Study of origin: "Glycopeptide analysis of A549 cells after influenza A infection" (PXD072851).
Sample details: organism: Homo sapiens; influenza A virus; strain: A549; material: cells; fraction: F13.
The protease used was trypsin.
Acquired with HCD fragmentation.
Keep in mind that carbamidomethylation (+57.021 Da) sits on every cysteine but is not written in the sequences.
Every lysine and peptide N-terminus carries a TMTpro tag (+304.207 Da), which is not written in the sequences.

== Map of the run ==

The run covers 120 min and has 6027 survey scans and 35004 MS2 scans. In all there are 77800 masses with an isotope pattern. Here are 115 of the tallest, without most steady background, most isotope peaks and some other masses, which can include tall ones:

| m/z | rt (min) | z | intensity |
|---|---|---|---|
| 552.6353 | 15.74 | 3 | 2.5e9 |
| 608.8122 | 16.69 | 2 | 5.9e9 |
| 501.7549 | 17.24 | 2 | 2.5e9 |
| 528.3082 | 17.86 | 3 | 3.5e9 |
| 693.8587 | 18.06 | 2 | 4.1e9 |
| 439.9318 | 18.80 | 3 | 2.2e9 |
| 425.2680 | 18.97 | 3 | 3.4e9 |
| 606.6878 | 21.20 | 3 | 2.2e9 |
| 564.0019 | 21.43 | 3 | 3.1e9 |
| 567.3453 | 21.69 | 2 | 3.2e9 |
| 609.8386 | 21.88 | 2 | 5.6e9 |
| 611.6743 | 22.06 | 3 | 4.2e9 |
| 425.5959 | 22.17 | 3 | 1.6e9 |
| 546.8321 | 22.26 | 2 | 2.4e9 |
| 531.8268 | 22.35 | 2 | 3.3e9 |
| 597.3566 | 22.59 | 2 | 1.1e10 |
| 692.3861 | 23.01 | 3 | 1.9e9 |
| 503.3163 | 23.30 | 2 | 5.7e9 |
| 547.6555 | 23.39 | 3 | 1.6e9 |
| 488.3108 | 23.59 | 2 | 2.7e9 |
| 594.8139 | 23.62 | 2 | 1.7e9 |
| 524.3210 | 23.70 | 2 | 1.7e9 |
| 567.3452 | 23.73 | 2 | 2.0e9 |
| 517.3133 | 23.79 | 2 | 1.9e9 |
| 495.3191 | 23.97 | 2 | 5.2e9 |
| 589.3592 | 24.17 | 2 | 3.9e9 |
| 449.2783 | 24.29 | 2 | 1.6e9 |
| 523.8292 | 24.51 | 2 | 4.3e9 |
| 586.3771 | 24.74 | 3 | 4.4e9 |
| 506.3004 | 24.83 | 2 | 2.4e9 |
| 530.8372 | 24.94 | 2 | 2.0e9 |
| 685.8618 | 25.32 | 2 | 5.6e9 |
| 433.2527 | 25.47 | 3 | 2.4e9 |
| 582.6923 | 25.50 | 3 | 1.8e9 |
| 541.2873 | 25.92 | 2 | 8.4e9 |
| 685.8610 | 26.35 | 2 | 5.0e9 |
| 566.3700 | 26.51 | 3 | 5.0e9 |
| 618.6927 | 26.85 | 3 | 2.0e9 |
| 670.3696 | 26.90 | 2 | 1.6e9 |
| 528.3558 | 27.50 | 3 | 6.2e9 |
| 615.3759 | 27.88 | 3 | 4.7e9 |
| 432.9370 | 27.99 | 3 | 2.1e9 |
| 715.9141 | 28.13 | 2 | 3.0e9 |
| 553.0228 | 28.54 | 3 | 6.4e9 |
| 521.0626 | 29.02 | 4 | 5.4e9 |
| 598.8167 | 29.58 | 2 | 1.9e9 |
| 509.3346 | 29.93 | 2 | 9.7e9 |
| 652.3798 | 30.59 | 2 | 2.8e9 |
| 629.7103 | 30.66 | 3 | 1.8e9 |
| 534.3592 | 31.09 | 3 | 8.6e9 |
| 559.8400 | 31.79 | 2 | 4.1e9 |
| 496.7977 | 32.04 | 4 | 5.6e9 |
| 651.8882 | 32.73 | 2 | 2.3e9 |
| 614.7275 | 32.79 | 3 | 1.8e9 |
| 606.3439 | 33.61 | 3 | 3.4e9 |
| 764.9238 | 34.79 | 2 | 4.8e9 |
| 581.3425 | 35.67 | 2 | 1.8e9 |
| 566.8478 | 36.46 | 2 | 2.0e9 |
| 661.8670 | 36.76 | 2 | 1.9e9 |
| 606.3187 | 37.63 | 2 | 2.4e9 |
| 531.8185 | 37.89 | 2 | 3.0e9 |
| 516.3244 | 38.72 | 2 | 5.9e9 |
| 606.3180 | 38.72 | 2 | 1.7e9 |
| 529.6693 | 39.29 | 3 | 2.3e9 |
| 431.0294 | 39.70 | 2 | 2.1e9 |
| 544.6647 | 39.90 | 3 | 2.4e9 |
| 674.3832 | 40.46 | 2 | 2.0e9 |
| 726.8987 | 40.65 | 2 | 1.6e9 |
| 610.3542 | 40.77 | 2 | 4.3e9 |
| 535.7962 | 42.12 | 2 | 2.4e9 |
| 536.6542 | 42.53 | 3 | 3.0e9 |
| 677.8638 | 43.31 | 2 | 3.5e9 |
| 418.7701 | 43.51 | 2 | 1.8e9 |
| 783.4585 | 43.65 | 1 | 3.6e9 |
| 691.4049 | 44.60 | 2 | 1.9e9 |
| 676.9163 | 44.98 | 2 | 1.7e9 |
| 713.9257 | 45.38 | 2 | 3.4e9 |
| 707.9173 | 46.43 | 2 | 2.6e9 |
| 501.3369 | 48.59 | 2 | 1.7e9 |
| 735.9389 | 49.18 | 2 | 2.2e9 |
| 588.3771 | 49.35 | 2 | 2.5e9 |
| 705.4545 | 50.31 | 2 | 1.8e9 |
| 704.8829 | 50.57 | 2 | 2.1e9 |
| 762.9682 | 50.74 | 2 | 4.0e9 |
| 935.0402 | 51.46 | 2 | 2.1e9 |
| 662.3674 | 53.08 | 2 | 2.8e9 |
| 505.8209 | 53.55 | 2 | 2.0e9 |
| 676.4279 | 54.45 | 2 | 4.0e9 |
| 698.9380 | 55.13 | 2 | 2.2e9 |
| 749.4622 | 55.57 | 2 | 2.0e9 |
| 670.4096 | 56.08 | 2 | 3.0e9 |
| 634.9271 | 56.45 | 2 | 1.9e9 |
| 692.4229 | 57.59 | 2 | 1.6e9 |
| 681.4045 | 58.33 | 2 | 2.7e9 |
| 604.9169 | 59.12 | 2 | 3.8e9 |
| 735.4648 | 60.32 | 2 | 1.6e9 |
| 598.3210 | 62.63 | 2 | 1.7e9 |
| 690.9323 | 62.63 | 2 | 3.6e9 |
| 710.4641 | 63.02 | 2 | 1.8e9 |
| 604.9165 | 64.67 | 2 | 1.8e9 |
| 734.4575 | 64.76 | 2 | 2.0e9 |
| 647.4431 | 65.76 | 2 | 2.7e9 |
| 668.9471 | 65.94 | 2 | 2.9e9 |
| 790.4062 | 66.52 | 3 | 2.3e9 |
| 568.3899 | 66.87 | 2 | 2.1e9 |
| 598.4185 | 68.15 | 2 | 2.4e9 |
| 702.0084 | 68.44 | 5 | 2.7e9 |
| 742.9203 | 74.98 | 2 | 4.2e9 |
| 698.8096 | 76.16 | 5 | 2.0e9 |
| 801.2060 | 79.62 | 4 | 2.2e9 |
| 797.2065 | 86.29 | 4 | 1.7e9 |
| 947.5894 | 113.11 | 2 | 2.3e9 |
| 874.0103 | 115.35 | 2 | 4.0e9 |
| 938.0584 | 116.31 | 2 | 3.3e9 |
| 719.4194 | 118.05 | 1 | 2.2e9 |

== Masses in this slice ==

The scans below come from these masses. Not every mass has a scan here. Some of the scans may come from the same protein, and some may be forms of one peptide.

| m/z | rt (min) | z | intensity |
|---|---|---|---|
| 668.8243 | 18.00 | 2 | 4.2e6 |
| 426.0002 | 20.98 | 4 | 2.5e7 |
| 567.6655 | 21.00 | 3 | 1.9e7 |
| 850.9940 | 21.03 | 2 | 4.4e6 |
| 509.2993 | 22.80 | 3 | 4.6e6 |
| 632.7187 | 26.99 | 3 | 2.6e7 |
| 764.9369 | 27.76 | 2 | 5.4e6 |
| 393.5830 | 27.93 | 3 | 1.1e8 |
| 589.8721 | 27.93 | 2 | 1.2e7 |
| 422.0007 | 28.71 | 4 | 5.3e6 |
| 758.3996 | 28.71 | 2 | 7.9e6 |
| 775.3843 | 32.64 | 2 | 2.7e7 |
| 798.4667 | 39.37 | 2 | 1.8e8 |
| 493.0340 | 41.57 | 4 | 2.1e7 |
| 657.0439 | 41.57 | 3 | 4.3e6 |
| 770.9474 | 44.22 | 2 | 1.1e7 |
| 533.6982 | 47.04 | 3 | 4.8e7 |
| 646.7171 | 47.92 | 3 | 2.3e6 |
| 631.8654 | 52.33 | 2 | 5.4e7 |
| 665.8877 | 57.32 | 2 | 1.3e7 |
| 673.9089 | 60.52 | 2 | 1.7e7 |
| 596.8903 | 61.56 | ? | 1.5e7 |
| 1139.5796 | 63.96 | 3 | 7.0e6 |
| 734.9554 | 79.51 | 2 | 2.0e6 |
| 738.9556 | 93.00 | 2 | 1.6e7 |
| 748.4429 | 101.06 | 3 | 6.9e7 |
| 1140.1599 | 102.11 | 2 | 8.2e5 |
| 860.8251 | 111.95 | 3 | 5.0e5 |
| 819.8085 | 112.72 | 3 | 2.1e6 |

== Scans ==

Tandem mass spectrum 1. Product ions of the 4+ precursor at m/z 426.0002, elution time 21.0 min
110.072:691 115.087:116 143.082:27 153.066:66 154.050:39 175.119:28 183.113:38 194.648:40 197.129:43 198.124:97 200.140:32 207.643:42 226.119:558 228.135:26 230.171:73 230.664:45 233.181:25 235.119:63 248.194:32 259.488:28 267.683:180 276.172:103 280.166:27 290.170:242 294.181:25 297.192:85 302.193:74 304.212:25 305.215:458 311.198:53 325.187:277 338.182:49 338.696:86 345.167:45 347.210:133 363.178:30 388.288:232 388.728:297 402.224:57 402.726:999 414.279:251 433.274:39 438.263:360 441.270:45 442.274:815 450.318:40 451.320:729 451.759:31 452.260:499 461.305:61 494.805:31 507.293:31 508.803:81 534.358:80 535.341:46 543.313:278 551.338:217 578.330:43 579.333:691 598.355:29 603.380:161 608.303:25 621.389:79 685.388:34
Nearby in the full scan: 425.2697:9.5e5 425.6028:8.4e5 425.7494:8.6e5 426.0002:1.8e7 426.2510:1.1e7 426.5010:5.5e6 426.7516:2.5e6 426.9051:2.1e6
Possible peptides:
#1 HHPQVLSM(+15.99)K, 0.99
Annotation: 110.072 (imm H), 198.124 (internal-PQ-CO), 200.140 (internal-QV-CO), 226.119 (internal-PQ), 228.135 (internal-QV), 235.119 (internal-HP), 290.170 (b2++), 305.215 (intact tag), 325.187 (internal-PQV), 338.696 (b3++), 363.178 (internal-HPQ), 402.726 (b4++), 414.279 (a1), 442.274 (b1), 451.320 (y1), 452.260 (b5++), 508.803 (b6++), 534.358 (y2-CH4SO), 543.313 (b7-H2O++), 551.338 (a2), 579.333 (b2), 598.355 (y2), 621.389 (y3-CH4SO), 685.388 (y3)

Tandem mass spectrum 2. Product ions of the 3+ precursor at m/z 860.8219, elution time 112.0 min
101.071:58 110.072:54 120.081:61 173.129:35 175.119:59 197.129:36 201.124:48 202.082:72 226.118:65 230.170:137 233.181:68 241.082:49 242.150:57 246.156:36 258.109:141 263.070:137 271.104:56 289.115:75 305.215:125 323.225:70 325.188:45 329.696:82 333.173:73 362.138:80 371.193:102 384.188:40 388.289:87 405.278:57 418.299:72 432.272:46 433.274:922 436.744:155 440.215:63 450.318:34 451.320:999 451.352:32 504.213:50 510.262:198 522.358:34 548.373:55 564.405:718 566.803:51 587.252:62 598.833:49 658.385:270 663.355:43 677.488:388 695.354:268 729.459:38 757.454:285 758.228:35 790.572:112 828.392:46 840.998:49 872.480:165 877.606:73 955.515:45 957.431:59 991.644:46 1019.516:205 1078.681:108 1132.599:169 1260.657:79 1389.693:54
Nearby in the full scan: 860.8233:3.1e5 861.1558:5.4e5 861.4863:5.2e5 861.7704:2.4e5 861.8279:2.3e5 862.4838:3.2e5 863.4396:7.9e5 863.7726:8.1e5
Possible peptides:
#1 QPQVDM(+15.99)LQEISNSLLIK, 0.99
Annotation: 101.071 (imm Q), 173.129 (internal-IS-CO), 201.124 (internal-IS), 202.082 (internal-SN), 226.118 (internal-PQ), 242.150 (internal-LQ), 258.109 (internal-QE), 263.070 (internal-DM(+15.99)), 271.104 (internal-SNS-H2O), 289.115 (internal-SNS), 305.215 (intact tag), 325.188 (internal-PQV), 362.138 (internal-VDM(+15.99)), 371.193 (internal-LQE), 405.278 (a1), 433.274 (b1), 440.215 (internal-PQVD), 451.320 (y1), 504.213 (internal-DM(+15.99)LQ), 564.405 (y2), 587.252 (internal-PQVDM(+15.99)), 658.385 (b3), 677.488 (y3), 729.459 (a4), 757.454 (b4), 790.572 (y4), 872.480 (b5), 877.606 (y5), 955.515 (b6-CH4SO), 991.644 (y6), 1019.516 (b6), 1078.681 (y7), 1132.599 (b7), 1260.657 (b8), 1389.693 (b9)

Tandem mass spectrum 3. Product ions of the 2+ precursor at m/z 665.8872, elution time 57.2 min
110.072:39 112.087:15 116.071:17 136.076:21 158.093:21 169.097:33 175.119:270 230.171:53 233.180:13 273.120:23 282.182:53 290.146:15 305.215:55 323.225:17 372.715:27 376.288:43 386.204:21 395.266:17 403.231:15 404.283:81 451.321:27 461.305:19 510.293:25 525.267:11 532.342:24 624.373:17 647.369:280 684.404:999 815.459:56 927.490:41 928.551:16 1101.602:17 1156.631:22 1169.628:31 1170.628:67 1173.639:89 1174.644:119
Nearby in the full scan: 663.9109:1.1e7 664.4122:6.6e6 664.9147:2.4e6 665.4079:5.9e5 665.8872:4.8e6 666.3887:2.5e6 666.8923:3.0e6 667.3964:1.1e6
Possible peptides:
#1 VGADPALLDR, 0.99
Annotation: 112.087 (imm R-NH3), 158.093 (y1-NH3), 169.097 (internal-PA), 175.119 (y1), 273.120 (y2-NH3), 282.182 (internal-PAL), 290.146 (y2), 305.215 (intact tag), 376.288 (a1), 386.204 (y3-NH3), 395.266 (internal-PALL), 403.231 (y3), 404.283 (b1), 461.305 (b2), 510.293 (internal-PALLD), 532.342 (b3), 647.369 (b4), 684.404 (y6), 815.459 (b6), 927.490 (y9), 928.551 (b7)

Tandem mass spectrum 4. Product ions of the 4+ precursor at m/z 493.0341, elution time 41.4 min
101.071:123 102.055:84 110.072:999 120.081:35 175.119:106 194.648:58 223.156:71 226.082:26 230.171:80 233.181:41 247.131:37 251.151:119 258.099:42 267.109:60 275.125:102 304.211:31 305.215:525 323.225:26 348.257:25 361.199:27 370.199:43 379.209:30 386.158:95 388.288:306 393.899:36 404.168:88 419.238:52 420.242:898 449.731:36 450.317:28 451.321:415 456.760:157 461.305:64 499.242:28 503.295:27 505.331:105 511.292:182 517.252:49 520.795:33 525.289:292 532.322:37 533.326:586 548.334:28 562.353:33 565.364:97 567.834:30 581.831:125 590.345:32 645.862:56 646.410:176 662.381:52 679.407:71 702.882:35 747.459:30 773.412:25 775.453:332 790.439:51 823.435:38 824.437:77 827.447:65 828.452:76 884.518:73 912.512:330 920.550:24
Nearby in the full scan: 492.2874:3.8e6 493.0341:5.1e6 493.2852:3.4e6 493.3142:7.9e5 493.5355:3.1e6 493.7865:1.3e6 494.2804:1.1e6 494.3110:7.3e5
Possible peptides:
#1 DILEHHLQNNK, 0.99
Annotation: 101.071 (imm Q), 102.055 (imm E), 110.072 (imm H), 223.156 (internal-HL-CO), 247.131 (internal-HH-CO), 251.151 (internal-HL), 267.109 (internal-EH), 275.125 (internal-HH), 305.215 (intact tag), 379.209 (internal-HLQ), 386.158 (internal-EHH-H2O), 404.168 (internal-EHH), 420.242 (b1), 451.321 (y1), 456.760 (b5++), 505.331 (a2), 517.252 (internal-LEHH), 520.795 (y6-NH3++), 525.289 (b6++), 533.326 (b2), 548.334 (y2-NH3), 565.364 (y2), 581.831 (b7++), 645.862 (b8++), 646.410 (b3), 662.381 (y3-NH3), 679.407 (y3), 702.882 (b9++), 747.459 (a4), 775.453 (b4), 790.439 (y4-NH3), 884.518 (a5), 912.512 (b5), 920.550 (y5)

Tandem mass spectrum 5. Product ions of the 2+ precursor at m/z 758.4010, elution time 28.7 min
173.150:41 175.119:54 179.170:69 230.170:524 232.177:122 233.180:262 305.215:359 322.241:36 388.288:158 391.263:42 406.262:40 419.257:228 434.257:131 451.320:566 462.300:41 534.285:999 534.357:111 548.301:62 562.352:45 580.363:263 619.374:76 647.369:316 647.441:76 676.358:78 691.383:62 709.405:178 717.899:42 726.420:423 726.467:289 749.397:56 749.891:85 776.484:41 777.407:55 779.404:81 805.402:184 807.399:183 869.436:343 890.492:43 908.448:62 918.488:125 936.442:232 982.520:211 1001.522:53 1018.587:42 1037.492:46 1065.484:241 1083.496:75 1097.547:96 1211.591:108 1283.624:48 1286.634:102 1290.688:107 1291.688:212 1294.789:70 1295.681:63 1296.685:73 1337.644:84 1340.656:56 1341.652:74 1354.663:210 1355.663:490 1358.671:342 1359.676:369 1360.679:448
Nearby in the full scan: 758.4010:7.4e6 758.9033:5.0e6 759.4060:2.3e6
Possible peptides:
#1 NDICEEK, 0.99
Annotation: 305.215 (intact tag), 391.263 (a1), 419.257 (b1), 451.320 (y1), 534.285 (b2), 562.352 (y2-H2O), 580.363 (y2), 619.374 (a3), 647.369 (b3), 709.405 (y3), 749.397 (p-H2O++), 749.891 (p-NH3++), 779.404 (a4), 807.399 (b4), 869.436 (y4), 908.448 (a5), 936.442 (b5), 982.520 (y5), 1037.492 (a6), 1065.484 (b6), 1097.547 (y6)

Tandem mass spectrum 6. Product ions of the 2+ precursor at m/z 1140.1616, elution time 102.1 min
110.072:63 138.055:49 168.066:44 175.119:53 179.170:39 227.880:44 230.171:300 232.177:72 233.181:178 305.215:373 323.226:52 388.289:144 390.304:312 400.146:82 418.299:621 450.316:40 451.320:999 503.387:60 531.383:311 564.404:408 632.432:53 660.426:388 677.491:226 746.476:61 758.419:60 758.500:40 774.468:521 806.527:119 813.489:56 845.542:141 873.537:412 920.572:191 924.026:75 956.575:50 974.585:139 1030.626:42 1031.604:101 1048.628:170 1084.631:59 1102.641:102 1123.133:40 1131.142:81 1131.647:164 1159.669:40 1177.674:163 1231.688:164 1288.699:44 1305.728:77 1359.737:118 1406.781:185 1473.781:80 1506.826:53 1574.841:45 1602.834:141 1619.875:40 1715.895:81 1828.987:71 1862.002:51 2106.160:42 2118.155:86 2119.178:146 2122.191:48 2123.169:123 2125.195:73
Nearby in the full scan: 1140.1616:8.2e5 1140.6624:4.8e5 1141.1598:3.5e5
Possible peptides:
#1 LLENVTQEQNELLK, 0.99
Annotation: 305.215 (intact tag), 390.304 (a1), 418.299 (b1), 451.320 (y1), 503.387 (a2), 531.383 (b2), 564.404 (y2), 632.432 (a3), 660.426 (b3), 677.491 (y3), 746.476 (a4), 774.468 (b4), 806.527 (y4), 845.542 (a5), 873.537 (b5), 920.572 (y5), 956.575 (b6-H2O), 974.585 (b6), 1030.626 (y6-H2O), 1031.604 (y6-NH3), 1048.628 (y6), 1084.631 (b7-H2O), 1102.641 (b7), 1131.142 (p-H2O++), 1131.647 (p-NH3++), 1159.669 (y7-H2O), 1177.674 (y7), 1231.688 (b8), 1288.699 (y8-NH3), 1305.728 (y8), 1359.737 (b9), 1406.781 (y9), 1473.781 (b10), 1574.841 (a11), 1602.834 (b11), 1619.875 (y11), 1715.895 (b12), 1828.987 (b13), 1862.002 (y13)

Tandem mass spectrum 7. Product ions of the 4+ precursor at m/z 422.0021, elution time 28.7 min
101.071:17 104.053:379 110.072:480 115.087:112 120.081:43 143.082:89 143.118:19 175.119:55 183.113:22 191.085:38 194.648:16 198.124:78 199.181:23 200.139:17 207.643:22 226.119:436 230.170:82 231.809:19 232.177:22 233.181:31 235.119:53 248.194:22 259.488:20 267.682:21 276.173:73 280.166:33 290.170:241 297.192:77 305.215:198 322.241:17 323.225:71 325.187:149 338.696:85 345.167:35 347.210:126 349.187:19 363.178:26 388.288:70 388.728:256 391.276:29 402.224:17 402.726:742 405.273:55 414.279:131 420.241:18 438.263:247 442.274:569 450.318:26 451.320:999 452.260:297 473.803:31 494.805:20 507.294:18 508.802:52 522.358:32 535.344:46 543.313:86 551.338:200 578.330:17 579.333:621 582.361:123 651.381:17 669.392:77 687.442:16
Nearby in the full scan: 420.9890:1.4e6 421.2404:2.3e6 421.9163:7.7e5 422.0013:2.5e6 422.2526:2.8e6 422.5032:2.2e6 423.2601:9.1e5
Relative to scan 1, the neutral mass is about 15.99 Da lighter. Shared peaks include that scan's b1, b2, b2++, b3++, b4++, b5++, b6++ and y1. Shifted by that mass: scan 1's y2 to 582.361, y3 to 669.392.
Possible peptides:
#1 HHPQVLSMK, 0.99
Annotation: 101.071 (imm Q), 104.053 (imm M), 110.072 (imm H), 198.124 (internal-PQ-CO), 226.119 (internal-PQ), 235.119 (internal-HP), 290.170 (b2++), 305.215 (intact tag), 325.187 (internal-PQV), 338.696 (b3++), 363.178 (internal-HPQ), 402.726 (b4++), 414.279 (a1), 442.274 (b1), 451.320 (y1), 452.260 (b5++), 508.802 (b6++), 543.313 (b7-H2O++), 551.338 (a2), 579.333 (b2), 582.361 (y2), 651.381 (y3-H2O), 669.392 (y3)

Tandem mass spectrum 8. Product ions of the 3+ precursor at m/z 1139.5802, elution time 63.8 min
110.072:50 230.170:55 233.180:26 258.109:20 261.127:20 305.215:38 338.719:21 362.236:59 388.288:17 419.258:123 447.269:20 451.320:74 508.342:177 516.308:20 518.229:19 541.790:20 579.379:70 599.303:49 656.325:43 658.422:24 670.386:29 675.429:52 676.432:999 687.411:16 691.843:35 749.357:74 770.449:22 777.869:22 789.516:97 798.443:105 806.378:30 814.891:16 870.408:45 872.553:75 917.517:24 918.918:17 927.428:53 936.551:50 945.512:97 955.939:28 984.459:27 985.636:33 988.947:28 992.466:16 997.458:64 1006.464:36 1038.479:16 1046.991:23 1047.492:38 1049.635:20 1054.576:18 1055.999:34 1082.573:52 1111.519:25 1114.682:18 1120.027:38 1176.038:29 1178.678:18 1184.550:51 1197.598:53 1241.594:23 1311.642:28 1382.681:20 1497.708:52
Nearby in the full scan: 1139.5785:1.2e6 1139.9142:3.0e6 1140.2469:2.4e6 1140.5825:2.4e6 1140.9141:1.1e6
Possible peptides:
#1 GGPPGQFHDNAN(+0.98)GGQNGTVQEIM(+15.99)IPAGK, 0.99
Annotation: 110.072 (imm H), 258.109 (internal-QE), 261.127 (internal-IM(+15.99)), 305.215 (intact tag), 338.719 (y4++), 362.236 (b1), 419.258 (b2), 451.320 (y1), 508.342 (y2), 516.308 (b3), 518.229 (internal-QEIM(+15.99)), 541.790 (b8++), 579.379 (y3), 599.303 (b9++), 656.325 (b10++), 658.422 (y4-H2O), 670.386 (b5), 676.432 (y4), 691.843 (b11++), 749.357 (b12++), 770.449 (a6), 777.869 (b13++), 789.516 (y5), 798.443 (b6), 806.378 (b14++), 870.408 (b15++), 872.553 (y6-CH4SO), 917.517 (a7), 918.918 (b16-NH3++), 927.428 (b16++), 936.551 (y6), 945.512 (b7), 955.939 (b17++), 985.636 (y7-CH4SO), 997.458 (b18-H2O++), 1006.464 (b18++), 1046.991 (b19-H2O++), 1047.492 (b19-NH3++), 1049.635 (y7), 1054.576 (a8), 1055.999 (b19++), 1082.573 (b8), 1111.519 (b20-NH3++), 1114.682 (y8-CH4SO), 1120.027 (b20++), 1176.038 (b21-NH3++), 1178.678 (y8), 1184.550 (b21++), 1197.598 (b9), 1311.642 (b10), 1382.681 (b11), 1497.708 (b12)

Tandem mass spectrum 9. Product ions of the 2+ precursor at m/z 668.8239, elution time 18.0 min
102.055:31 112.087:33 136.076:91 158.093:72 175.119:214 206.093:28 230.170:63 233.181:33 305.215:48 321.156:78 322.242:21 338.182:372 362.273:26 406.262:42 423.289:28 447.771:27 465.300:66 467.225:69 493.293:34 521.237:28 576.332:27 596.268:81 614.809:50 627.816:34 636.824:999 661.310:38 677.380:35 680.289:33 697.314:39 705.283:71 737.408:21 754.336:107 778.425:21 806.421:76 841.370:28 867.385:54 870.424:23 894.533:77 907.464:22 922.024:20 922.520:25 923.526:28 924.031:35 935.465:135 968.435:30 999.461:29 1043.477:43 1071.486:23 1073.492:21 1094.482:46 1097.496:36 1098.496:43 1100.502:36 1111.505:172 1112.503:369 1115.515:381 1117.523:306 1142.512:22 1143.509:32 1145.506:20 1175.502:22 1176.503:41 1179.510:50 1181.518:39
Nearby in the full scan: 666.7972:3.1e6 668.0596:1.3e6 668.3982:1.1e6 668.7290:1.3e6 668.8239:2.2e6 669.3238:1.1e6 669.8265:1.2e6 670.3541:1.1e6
Possible peptides:
#1 TSM(+15.99)TEEYR, 0.99
Annotation: 102.055 (imm E), 112.087 (imm R-NH3), 136.076 (imm Y), 158.093 (y1-NH3), 175.119 (y1), 305.215 (intact tag), 321.156 (y2-NH3), 338.182 (y2), 406.262 (b1), 465.300 (a2), 467.225 (y3), 493.293 (b2), 576.332 (b3-CH4SO), 596.268 (y4), 636.824 (p-CH4SO++), 677.380 (b4-CH4SO), 680.289 (y5-NH3), 697.314 (y5), 806.421 (b5-CH4SO), 867.385 (y7-CH4SO), 870.424 (b5), 935.465 (b6-CH4SO), 999.461 (b6)

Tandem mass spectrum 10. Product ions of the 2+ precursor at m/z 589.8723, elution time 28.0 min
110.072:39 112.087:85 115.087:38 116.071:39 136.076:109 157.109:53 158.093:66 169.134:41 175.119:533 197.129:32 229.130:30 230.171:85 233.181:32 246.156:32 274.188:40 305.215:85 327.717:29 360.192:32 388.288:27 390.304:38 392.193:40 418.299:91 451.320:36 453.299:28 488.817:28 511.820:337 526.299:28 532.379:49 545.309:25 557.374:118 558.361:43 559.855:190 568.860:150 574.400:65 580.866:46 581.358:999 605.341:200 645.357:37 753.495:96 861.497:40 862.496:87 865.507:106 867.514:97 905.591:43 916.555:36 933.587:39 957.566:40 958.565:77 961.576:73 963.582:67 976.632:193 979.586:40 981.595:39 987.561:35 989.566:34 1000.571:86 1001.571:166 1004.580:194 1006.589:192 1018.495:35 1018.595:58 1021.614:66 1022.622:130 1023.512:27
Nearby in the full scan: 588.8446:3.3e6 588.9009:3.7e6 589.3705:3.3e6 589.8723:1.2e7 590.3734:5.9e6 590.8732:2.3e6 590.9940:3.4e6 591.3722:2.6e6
Possible peptides:
#1 LRPVYAR, 0.90
Annotation: 112.087 (imm R-NH3), 136.076 (imm Y), 157.109 (y1-H2O), 158.093 (y1-NH3), 169.134 (internal-PV-CO), 175.119 (y1), 197.129 (internal-PV), 229.130 (y2-NH3), 246.156 (y2), 305.215 (intact tag), 360.192 (internal-PVY), 390.304 (a1), 392.193 (y3-NH3), 418.299 (b1), 557.374 (b2-NH3), 574.400 (b2), 580.866 (p-H2O++), 581.358 (p-NH3++), 605.341 (y5), 753.495 (b4-NH3), 905.591 (a5), 916.555 (b5-NH3), 933.587 (b5)

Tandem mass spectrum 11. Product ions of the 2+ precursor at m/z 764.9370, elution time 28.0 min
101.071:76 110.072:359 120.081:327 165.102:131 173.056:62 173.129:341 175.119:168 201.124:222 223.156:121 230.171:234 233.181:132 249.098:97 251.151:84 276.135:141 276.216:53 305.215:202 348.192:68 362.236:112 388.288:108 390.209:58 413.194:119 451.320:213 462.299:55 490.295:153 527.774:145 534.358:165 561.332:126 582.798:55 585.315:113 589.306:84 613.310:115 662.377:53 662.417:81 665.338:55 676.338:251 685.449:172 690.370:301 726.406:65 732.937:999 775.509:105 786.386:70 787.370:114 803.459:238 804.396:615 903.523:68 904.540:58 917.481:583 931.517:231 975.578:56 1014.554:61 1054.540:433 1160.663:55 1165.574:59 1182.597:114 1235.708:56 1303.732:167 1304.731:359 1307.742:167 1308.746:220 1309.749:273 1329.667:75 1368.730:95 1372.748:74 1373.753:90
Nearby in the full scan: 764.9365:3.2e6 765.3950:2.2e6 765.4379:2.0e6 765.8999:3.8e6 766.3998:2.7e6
Possible peptides:
#1 GQAELQM(+15.99)K, 0.90
Annotation: 101.071 (imm Q), 305.215 (intact tag), 362.236 (b1), 451.320 (y1), 462.299 (a2), 490.295 (b2), 534.358 (y2-CH4SO), 561.332 (b3), 662.377 (a4), 662.417 (y3-CH4SO), 690.370 (b4), 732.937 (p-CH4SO++), 803.459 (b5), 903.523 (a6), 904.540 (y5-CH4SO), 931.517 (b6), 975.578 (y6-CH4SO), 1014.554 (b7-CH4SO)

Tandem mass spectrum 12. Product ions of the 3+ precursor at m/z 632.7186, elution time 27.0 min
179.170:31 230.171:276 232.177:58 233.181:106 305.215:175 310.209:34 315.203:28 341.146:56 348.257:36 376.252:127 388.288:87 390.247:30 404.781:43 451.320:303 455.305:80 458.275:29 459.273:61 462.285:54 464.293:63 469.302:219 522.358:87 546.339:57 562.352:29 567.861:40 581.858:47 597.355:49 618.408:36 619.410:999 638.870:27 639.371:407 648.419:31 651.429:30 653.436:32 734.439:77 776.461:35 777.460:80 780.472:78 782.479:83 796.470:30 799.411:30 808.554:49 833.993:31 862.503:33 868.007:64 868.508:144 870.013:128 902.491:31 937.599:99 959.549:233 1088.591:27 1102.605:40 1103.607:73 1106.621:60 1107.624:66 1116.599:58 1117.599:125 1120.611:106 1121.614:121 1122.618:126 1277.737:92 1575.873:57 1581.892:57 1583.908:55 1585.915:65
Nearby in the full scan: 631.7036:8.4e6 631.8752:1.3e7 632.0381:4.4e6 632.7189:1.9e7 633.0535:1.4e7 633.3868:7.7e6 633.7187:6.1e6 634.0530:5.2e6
Possible peptides:
#1 AKEPGADPAK, 0.99
Annotation: 305.215 (intact tag), 310.209 (y3++), 341.146 (internal-PGAD), 348.257 (a1), 376.252 (b1), 404.781 (b2++), 451.320 (y1), 469.302 (b3++), 522.358 (y2), 546.339 (b5++), 562.352 (internal-KE), 581.858 (b6++), 619.410 (y3), 639.371 (b7++), 734.439 (y4), 808.554 (b2), 862.503 (y6), 937.599 (b3), 959.549 (y7), 1088.591 (y8), 1277.737 (b7)

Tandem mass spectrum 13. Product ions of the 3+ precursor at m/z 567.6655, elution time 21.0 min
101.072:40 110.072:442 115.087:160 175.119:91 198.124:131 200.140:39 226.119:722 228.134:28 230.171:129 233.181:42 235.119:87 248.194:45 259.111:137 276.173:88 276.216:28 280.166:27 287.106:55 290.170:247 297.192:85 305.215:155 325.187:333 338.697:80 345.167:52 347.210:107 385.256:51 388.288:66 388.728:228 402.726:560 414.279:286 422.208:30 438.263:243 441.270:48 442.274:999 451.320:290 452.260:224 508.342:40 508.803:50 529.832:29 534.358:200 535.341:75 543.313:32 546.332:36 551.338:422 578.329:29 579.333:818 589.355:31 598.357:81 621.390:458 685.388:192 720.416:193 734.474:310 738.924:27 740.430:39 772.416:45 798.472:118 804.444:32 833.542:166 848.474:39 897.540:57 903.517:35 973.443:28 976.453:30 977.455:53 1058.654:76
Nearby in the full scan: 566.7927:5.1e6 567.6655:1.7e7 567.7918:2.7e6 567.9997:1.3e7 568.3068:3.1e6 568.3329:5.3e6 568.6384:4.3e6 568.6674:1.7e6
The same neutral mass as scan 1, at another charge and at about the same time. Shared peaks include that scan's b2++, b3++, b4++, b5++, b6++, y1, y2 and y3.
Possible peptides:
#1 HHPQVLSM(+15.99)K, 0.99
Annotation: 101.072 (imm Q), 110.072 (imm H), 198.124 (internal-PQ-CO), 200.140 (internal-QV-CO), 226.119 (internal-PQ), 228.134 (internal-QV), 235.119 (internal-HP), 290.170 (b2++), 305.215 (intact tag), 325.187 (internal-PQV), 338.697 (b3++), 402.726 (b4++), 414.279 (a1), 442.274 (b1), 451.320 (y1), 452.260 (b5++), 508.803 (b6++), 534.358 (y2-CH4SO), 543.313 (b7-H2O++), 546.332 (p-CH4SO+++), 551.338 (a2), 579.333 (b2), 598.357 (y2), 621.390 (y3-CH4SO), 685.388 (y3), 734.474 (y4-CH4SO), 798.472 (y4), 804.444 (b4), 833.542 (y5-CH4SO), 897.540 (y5), 903.517 (b5), 1058.654 (y7-CH4SO)

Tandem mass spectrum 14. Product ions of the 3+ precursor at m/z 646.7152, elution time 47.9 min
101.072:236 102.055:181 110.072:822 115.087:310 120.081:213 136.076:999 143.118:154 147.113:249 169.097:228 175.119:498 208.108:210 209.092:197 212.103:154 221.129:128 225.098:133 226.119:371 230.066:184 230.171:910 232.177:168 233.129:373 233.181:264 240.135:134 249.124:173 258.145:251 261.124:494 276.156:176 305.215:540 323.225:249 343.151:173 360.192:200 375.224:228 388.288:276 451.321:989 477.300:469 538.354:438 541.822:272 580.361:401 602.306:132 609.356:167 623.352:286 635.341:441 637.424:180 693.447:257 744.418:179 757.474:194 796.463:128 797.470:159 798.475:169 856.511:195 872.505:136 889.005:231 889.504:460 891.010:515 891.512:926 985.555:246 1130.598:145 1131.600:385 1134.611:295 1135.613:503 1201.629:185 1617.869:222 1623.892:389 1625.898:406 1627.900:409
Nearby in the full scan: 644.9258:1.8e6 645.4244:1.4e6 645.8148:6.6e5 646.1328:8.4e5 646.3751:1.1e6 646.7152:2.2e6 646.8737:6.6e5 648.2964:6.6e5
Possible peptides:
#1 KTDEYLEK, 0.99
Annotation: 102.055 (imm E), 136.076 (imm Y), 305.215 (intact tag), 451.321 (y1), 477.300 (b3++), 541.822 (b4++), 580.361 (y2), 623.352 (b5++), 693.447 (y3), 744.418 (b7++), 856.511 (y4), 985.555 (y5), 1201.629 (y7)

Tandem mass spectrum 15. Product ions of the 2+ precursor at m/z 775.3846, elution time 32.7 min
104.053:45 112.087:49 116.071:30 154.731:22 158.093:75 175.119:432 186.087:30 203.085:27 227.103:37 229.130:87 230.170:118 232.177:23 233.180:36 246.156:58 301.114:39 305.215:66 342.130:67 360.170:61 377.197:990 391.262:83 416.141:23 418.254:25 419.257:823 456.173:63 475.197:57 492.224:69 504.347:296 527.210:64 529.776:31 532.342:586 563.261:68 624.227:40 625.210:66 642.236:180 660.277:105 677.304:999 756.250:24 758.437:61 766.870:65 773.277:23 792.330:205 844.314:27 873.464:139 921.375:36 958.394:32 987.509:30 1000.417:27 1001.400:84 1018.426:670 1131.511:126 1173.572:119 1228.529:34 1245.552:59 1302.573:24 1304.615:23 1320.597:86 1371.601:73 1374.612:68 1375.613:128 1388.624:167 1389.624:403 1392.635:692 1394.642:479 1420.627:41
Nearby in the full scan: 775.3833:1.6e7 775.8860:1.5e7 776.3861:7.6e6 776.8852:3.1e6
Possible peptides:
#1 NIPEDNADMAR, 0.99
Annotation: 104.053 (imm M), 112.087 (imm R-NH3), 158.093 (y1-NH3), 175.119 (y1), 186.087 (internal-NA), 203.085 (internal-MA), 227.103 (internal-PE), 229.130 (y2-NH3), 246.156 (y2), 301.114 (internal-DNA), 305.215 (intact tag), 342.130 (internal-PED), 360.170 (y3-NH3), 377.197 (y3), 391.262 (a1), 416.141 (internal-DNAD), 419.257 (b1), 456.173 (internal-PEDN), 475.197 (y4-NH3), 492.224 (y4), 504.347 (a2), 527.210 (internal-PEDNA), 532.342 (b2), 563.261 (y5), 642.236 (internal-PEDNAD), 660.277 (y6-NH3), 677.304 (y6), 758.437 (b4), 766.870 (p-NH3++), 792.330 (y7), 873.464 (b5), 921.375 (y8), 987.509 (b6), 1000.417 (y9-H2O), 1001.400 (y9-NH3), 1018.426 (y9), 1131.511 (y10), 1173.572 (b8), 1304.615 (b9)

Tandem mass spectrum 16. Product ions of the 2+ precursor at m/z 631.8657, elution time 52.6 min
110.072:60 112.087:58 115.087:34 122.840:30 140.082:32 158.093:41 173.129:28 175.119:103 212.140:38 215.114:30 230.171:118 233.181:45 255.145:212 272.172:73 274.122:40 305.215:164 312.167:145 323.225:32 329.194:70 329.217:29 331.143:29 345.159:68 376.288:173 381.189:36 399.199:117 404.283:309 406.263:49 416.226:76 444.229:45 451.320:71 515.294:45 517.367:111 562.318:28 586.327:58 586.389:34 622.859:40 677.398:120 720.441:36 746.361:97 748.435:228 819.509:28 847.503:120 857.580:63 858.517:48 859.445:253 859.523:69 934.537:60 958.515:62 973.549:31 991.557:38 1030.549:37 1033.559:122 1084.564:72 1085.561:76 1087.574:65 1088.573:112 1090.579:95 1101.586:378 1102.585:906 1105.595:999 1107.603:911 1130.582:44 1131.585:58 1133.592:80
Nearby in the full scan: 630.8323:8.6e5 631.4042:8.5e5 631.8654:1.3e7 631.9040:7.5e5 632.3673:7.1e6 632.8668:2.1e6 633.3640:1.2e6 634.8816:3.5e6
Possible peptides:
#1 VLCAVSGPR, 0.99
Annotation: 112.087 (imm R-NH3), 158.093 (y1-NH3), 175.119 (y1), 255.145 (y2-NH3), 272.172 (y2), 305.215 (intact tag), 312.167 (y3-NH3), 329.194 (y3), 331.143 (internal-CAV), 345.159 (internal-LCA), 376.288 (a1), 399.199 (y4-NH3), 404.283 (b1), 416.226 (y4), 444.229 (internal-LCAV), 515.294 (y5), 517.367 (b2), 586.327 (y6), 622.859 (p-H2O++), 677.398 (b3), 720.441 (a4), 746.361 (y7), 748.435 (b4), 819.509 (a5), 847.503 (b5), 859.445 (y8), 934.537 (b6), 973.549 (b7-H2O), 991.557 (b7)

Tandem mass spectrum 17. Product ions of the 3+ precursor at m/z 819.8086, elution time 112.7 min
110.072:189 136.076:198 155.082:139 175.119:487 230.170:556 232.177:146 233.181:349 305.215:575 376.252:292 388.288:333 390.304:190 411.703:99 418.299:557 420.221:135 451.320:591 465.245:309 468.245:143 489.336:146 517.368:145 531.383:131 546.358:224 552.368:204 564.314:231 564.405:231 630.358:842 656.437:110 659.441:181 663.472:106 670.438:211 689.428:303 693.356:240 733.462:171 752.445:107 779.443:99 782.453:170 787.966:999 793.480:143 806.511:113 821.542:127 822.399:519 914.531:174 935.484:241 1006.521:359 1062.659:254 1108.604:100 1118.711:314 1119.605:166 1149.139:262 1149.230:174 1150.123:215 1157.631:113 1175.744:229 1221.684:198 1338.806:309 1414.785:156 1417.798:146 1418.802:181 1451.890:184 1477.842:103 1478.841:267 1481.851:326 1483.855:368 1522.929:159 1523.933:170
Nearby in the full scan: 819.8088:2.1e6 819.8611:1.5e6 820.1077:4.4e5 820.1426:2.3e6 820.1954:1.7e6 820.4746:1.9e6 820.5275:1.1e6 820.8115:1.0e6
Possible peptides:
#1 CVEELALYLKPLSSAR, 0.99
Annotation: 136.076 (imm Y), 175.119 (y1), 305.215 (intact tag), 420.221 (y4), 465.245 (b1), 564.314 (b2), 630.358 (y6), 693.356 (b3), 806.511 (internal-YLKP), 822.399 (b4), 914.531 (b10++), 935.484 (b5), 1006.521 (b6), 1062.659 (y7), 1119.605 (b7), 1175.744 (y8), 1338.806 (y9), 1451.890 (y10), 1522.929 (y11), 1523.933 (y11 13C)

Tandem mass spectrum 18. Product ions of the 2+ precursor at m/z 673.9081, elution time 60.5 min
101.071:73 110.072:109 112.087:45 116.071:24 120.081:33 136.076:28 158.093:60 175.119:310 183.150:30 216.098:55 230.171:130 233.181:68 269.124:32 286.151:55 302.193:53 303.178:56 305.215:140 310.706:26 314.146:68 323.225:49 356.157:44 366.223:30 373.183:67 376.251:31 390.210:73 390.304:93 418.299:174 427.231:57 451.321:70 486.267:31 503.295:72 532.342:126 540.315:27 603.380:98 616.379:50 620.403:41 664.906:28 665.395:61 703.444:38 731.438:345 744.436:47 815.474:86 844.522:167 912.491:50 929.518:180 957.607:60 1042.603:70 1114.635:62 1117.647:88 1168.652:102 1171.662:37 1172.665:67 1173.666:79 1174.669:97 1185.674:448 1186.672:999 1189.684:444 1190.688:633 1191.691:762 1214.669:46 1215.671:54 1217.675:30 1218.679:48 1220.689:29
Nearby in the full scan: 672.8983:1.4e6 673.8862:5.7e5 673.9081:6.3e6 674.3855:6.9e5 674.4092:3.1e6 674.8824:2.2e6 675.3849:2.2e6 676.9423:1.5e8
Possible peptides:
#1 LNAQILSQR, 0.99
Annotation: 101.071 (imm Q), 112.087 (imm R-NH3), 158.093 (y1-NH3), 175.119 (y1), 286.151 (y2-NH3), 303.178 (y2), 305.215 (intact tag), 314.146 (internal-NAQ), 373.183 (y3-NH3), 390.210 (y3), 390.304 (a1), 418.299 (b1), 427.231 (internal-NAQI), 486.267 (y4-NH3), 503.295 (y4), 532.342 (b2), 603.380 (b3), 616.379 (y5), 664.906 (p-H2O++), 665.395 (p-NH3++), 703.444 (a4), 731.438 (b4), 744.436 (y6), 815.474 (y7), 844.522 (b5), 912.491 (y8-NH3), 929.518 (y8), 957.607 (b6)

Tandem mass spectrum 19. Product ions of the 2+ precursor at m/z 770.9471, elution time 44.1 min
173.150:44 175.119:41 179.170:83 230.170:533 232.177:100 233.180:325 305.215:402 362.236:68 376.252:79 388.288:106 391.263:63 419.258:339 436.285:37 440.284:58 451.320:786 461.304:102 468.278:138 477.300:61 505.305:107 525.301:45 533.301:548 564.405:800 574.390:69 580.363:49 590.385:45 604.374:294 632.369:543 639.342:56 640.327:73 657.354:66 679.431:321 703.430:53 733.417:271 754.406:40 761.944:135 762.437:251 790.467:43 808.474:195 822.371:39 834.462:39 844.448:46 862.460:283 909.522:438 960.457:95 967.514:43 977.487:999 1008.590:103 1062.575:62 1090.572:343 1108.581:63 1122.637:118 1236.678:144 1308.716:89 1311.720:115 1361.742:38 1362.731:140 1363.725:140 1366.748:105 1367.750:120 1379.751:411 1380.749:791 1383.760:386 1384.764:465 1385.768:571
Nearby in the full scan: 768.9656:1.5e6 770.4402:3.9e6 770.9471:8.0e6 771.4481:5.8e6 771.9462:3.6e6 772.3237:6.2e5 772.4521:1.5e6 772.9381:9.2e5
Possible peptides:
#1 NNVTEDIK, 0.99
Annotation: 305.215 (intact tag), 391.263 (a1), 419.258 (b1), 451.320 (y1), 505.305 (a2), 533.301 (b2), 564.405 (y2), 604.374 (a3), 632.369 (b3), 679.431 (y3), 733.417 (b4), 761.944 (p-H2O++), 762.437 (p-NH3++), 790.467 (y4-H2O), 808.474 (y4), 834.462 (a5), 844.448 (b5-H2O), 862.460 (b5), 909.522 (y5), 960.457 (b6-NH3), 977.487 (b6), 1008.590 (y6), 1062.575 (a7), 1090.572 (b7), 1122.637 (y7)

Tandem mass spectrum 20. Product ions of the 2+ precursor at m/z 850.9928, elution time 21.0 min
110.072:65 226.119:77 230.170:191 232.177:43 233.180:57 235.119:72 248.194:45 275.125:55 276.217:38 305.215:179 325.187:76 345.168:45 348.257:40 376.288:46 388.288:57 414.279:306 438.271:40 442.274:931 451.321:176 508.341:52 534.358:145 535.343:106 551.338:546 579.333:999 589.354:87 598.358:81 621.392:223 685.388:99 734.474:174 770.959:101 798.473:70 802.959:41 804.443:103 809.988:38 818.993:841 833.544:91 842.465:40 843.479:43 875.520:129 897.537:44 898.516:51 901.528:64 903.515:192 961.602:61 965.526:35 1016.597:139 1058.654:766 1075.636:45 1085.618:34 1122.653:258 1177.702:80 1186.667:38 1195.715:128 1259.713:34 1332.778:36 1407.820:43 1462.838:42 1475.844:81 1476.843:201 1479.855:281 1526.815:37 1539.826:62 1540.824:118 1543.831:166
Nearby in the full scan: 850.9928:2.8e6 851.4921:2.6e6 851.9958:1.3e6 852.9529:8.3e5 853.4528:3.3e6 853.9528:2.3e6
Same neutral mass as scan 1, at another charge and at about the same time. The peaks in common include scan 1's b1, b2, y1, y2 and y3.
Possible peptides:
#1 HHPQVLSM(+15.99)K, 0.99
Annotation: 110.072 (imm H), 226.119 (internal-PQ), 235.119 (internal-HP), 305.215 (intact tag), 325.187 (internal-PQV), 414.279 (a1), 438.271 (internal-PQVL), 442.274 (b1), 451.321 (y1), 534.358 (y2-CH4SO), 551.338 (a2), 579.333 (b2), 598.358 (y2), 621.392 (y3-CH4SO), 685.388 (y3), 734.474 (y4-CH4SO), 798.473 (y4), 804.443 (b4), 818.993 (p-CH4SO++), 833.544 (y5-CH4SO), 875.520 (a5), 897.537 (y5), 903.515 (b5), 961.602 (y6-CH4SO), 1016.597 (b6), 1058.654 (y7-CH4SO), 1085.618 (b7-H2O), 1122.653 (y7), 1186.667 (b8-CH4SO), 1195.715 (y8-CH4SO), 1259.713 (y8)

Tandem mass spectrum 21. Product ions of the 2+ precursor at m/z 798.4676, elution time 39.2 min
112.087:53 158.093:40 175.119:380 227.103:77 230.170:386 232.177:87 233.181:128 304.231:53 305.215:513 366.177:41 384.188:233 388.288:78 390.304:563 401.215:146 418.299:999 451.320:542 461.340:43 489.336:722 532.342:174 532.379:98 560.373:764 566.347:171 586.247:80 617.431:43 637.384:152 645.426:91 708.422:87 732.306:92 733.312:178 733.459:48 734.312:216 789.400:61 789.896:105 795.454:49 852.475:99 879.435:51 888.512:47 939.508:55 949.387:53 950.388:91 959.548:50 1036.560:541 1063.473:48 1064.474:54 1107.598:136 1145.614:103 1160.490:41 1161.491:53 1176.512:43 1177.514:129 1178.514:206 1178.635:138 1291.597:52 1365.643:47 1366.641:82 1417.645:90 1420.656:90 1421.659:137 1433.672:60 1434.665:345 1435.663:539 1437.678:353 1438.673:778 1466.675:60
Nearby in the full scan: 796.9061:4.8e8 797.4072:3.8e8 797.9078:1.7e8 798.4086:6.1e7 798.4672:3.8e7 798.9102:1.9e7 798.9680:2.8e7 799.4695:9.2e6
Possible peptides:
#1 IAAPSGSAADK, 0.99
Annotation: 305.215 (intact tag), 390.304 (a1), 418.299 (b1), 451.320 (y1), 461.340 (a2), 489.336 (b2), 532.379 (a3), 560.373 (b3), 566.347 (y2), 637.384 (y3), 708.422 (y4), 795.454 (y5), 852.475 (y6), 888.512 (b7), 939.508 (y7), 959.548 (b8), 1036.560 (y8), 1107.598 (y9), 1145.614 (b10), 1178.635 (y10)

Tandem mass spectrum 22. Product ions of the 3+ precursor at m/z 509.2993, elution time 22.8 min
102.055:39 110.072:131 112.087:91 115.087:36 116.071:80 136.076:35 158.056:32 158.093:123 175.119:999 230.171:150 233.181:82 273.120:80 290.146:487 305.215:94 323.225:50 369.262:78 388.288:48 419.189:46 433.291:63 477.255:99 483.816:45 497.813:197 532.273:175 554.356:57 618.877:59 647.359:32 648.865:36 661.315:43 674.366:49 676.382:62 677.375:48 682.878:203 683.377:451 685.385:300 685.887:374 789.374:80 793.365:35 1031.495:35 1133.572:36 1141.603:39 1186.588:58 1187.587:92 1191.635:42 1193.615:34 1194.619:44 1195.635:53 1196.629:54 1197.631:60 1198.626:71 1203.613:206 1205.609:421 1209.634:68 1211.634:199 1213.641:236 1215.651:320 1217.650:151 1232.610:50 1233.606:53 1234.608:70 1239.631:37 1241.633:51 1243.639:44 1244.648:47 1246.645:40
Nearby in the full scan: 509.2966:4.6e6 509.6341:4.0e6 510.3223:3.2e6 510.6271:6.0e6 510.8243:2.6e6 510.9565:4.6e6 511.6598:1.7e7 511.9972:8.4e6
Possible peptides:
#1 KQEIEDR, 0.90
#2 KQELEDR, 0.10
These differ only by I and L, which have the same mass.
Annotation (top candidate): 102.055 (imm E), 112.087 (imm R-NH3), 158.093 (y1-NH3), 175.119 (y1), 273.120 (y2-NH3), 290.146 (y2), 305.215 (intact tag), 369.262 (b1++), 419.189 (y3), 433.291 (b2++), 497.813 (b3++), 532.273 (y4), 554.356 (b4++), 618.877 (b5++), 661.315 (y5), 789.374 (y6)

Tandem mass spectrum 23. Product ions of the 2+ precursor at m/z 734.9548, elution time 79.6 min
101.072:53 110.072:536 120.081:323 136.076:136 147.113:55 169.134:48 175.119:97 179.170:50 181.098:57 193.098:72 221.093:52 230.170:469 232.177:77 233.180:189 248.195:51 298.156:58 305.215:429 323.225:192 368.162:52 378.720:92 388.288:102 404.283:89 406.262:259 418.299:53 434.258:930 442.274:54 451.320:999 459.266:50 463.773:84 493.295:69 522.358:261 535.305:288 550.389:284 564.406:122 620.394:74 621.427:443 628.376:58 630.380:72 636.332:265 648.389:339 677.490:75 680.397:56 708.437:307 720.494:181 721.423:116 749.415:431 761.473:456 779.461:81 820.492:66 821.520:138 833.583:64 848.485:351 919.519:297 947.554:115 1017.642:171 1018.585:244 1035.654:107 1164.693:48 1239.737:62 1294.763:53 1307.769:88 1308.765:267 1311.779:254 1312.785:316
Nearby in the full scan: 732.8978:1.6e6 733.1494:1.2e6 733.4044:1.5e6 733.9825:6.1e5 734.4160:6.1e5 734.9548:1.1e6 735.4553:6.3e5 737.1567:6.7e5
Possible peptides:
#1 ETILWAK, 0.99
Annotation: 305.215 (intact tag), 406.262 (a1), 434.258 (b1), 451.320 (y1), 522.358 (y2), 535.305 (b2), 620.394 (a3), 630.380 (b3-H2O), 648.389 (b3), 708.437 (y3), 761.473 (b4), 821.520 (y4), 947.554 (b5), 1017.642 (y6-H2O), 1018.585 (b6), 1035.654 (y6)

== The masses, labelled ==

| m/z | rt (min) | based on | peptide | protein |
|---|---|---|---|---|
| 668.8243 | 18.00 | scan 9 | TSM(+15.99)TEEYR | KHSRP |
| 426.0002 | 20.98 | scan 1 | HHPQVLSM(+15.99)K | ATIC |
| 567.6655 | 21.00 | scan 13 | HHPQVLSM(+15.99)K | ATIC |
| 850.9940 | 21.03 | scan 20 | HHPQVLSM(+15.99)K | ATIC |
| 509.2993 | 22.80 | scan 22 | KQEIEDR | SYNE2 (or a close relative) |
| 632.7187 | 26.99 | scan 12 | AKEPGADPAK | ZNF609 |
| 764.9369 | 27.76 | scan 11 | GQAELQM(+15.99)K | SYNE2 |
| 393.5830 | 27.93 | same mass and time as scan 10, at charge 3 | LRPVYAR | EXOSC6 |
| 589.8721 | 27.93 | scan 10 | LRPVYAR | EXOSC6 |
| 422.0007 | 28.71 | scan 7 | HHPQVLSMK | ATIC |
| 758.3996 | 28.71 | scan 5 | NDICEEK | ZNF609 |
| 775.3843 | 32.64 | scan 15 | NIPEDNADMAR | ATIC |
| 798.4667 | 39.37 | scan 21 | IAAPSGSAADK | ATIC |
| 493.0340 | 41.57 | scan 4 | DILEHHLQNNK | SYNE2 |
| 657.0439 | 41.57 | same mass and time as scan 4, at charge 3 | DILEHHLQNNK | SYNE2 |
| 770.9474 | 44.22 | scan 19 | NNVTEDIK | SYNE2 |
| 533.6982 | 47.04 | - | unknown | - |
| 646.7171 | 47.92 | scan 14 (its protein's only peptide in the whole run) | KTDEYLEK | SMPD4 (rests on one peptide) |
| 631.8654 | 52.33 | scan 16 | VLCAVSGPR | EXOSC6 |
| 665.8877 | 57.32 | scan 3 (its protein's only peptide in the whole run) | VGADPALLDR | NFKB2 (rests on one peptide) |
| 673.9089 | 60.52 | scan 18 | LNAQILSQR | SYNE2 |
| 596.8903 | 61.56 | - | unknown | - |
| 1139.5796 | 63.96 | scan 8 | GGPPGQFHDNAN(+0.98)GGQNGTVQEIM(+15.99)IPAGK | KHSRP |
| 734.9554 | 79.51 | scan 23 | ETILWAK | SYNE2 |
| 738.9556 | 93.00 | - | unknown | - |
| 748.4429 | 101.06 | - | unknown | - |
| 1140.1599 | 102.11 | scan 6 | LLENVTQEQNELLK | SYNE2 |
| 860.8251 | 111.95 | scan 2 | QPQVDM(+15.99)LQEISNSLLIK | SYNE2 |
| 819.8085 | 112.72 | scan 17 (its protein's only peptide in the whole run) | CVEELALYLKPLSSAR | RC3H1 (rests on one peptide) |

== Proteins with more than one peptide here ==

- Scans 1, 7, 13, 15, 20 and 21: 3 peptides of Bifunctional purine biosynthesis protein ATIC (ATIC, P31939). These scans cover residues 80-90, 469-477 and 559-569 of its 592 residues.
- Scans 2, 4, 6, 11, 18, 19, 22 and 23: 8 peptides of Nesprin-2 (SYNE2, Q8WXH0). These scans cover residues 905-912, 1124-1134, 2684-2691, 2738-2744, 3082-3090, 3979-3992, 5909-5915 and 6717-6733 of its 6885 residues. 1 of the peptides could also come from a close relative.
- Scans 5 and 12: 2 peptides of Zinc finger protein 609 (ZNF609, O15014). These scans cover residues 941-947 and 1067-1076 of its 1411 residues.
- Scans 8 and 9: 2 peptides of Far upstream element-binding protein 2 (KHSRP, Q92945). These scans cover residues 143-150 and 217-244 of its 711 residues.
- Scans 10 and 16: 2 peptides of Exosome complex component MTR3 (EXOSC6, Q5RKV6). These scans cover residues 36-42 and 62-70 of its 272 residues.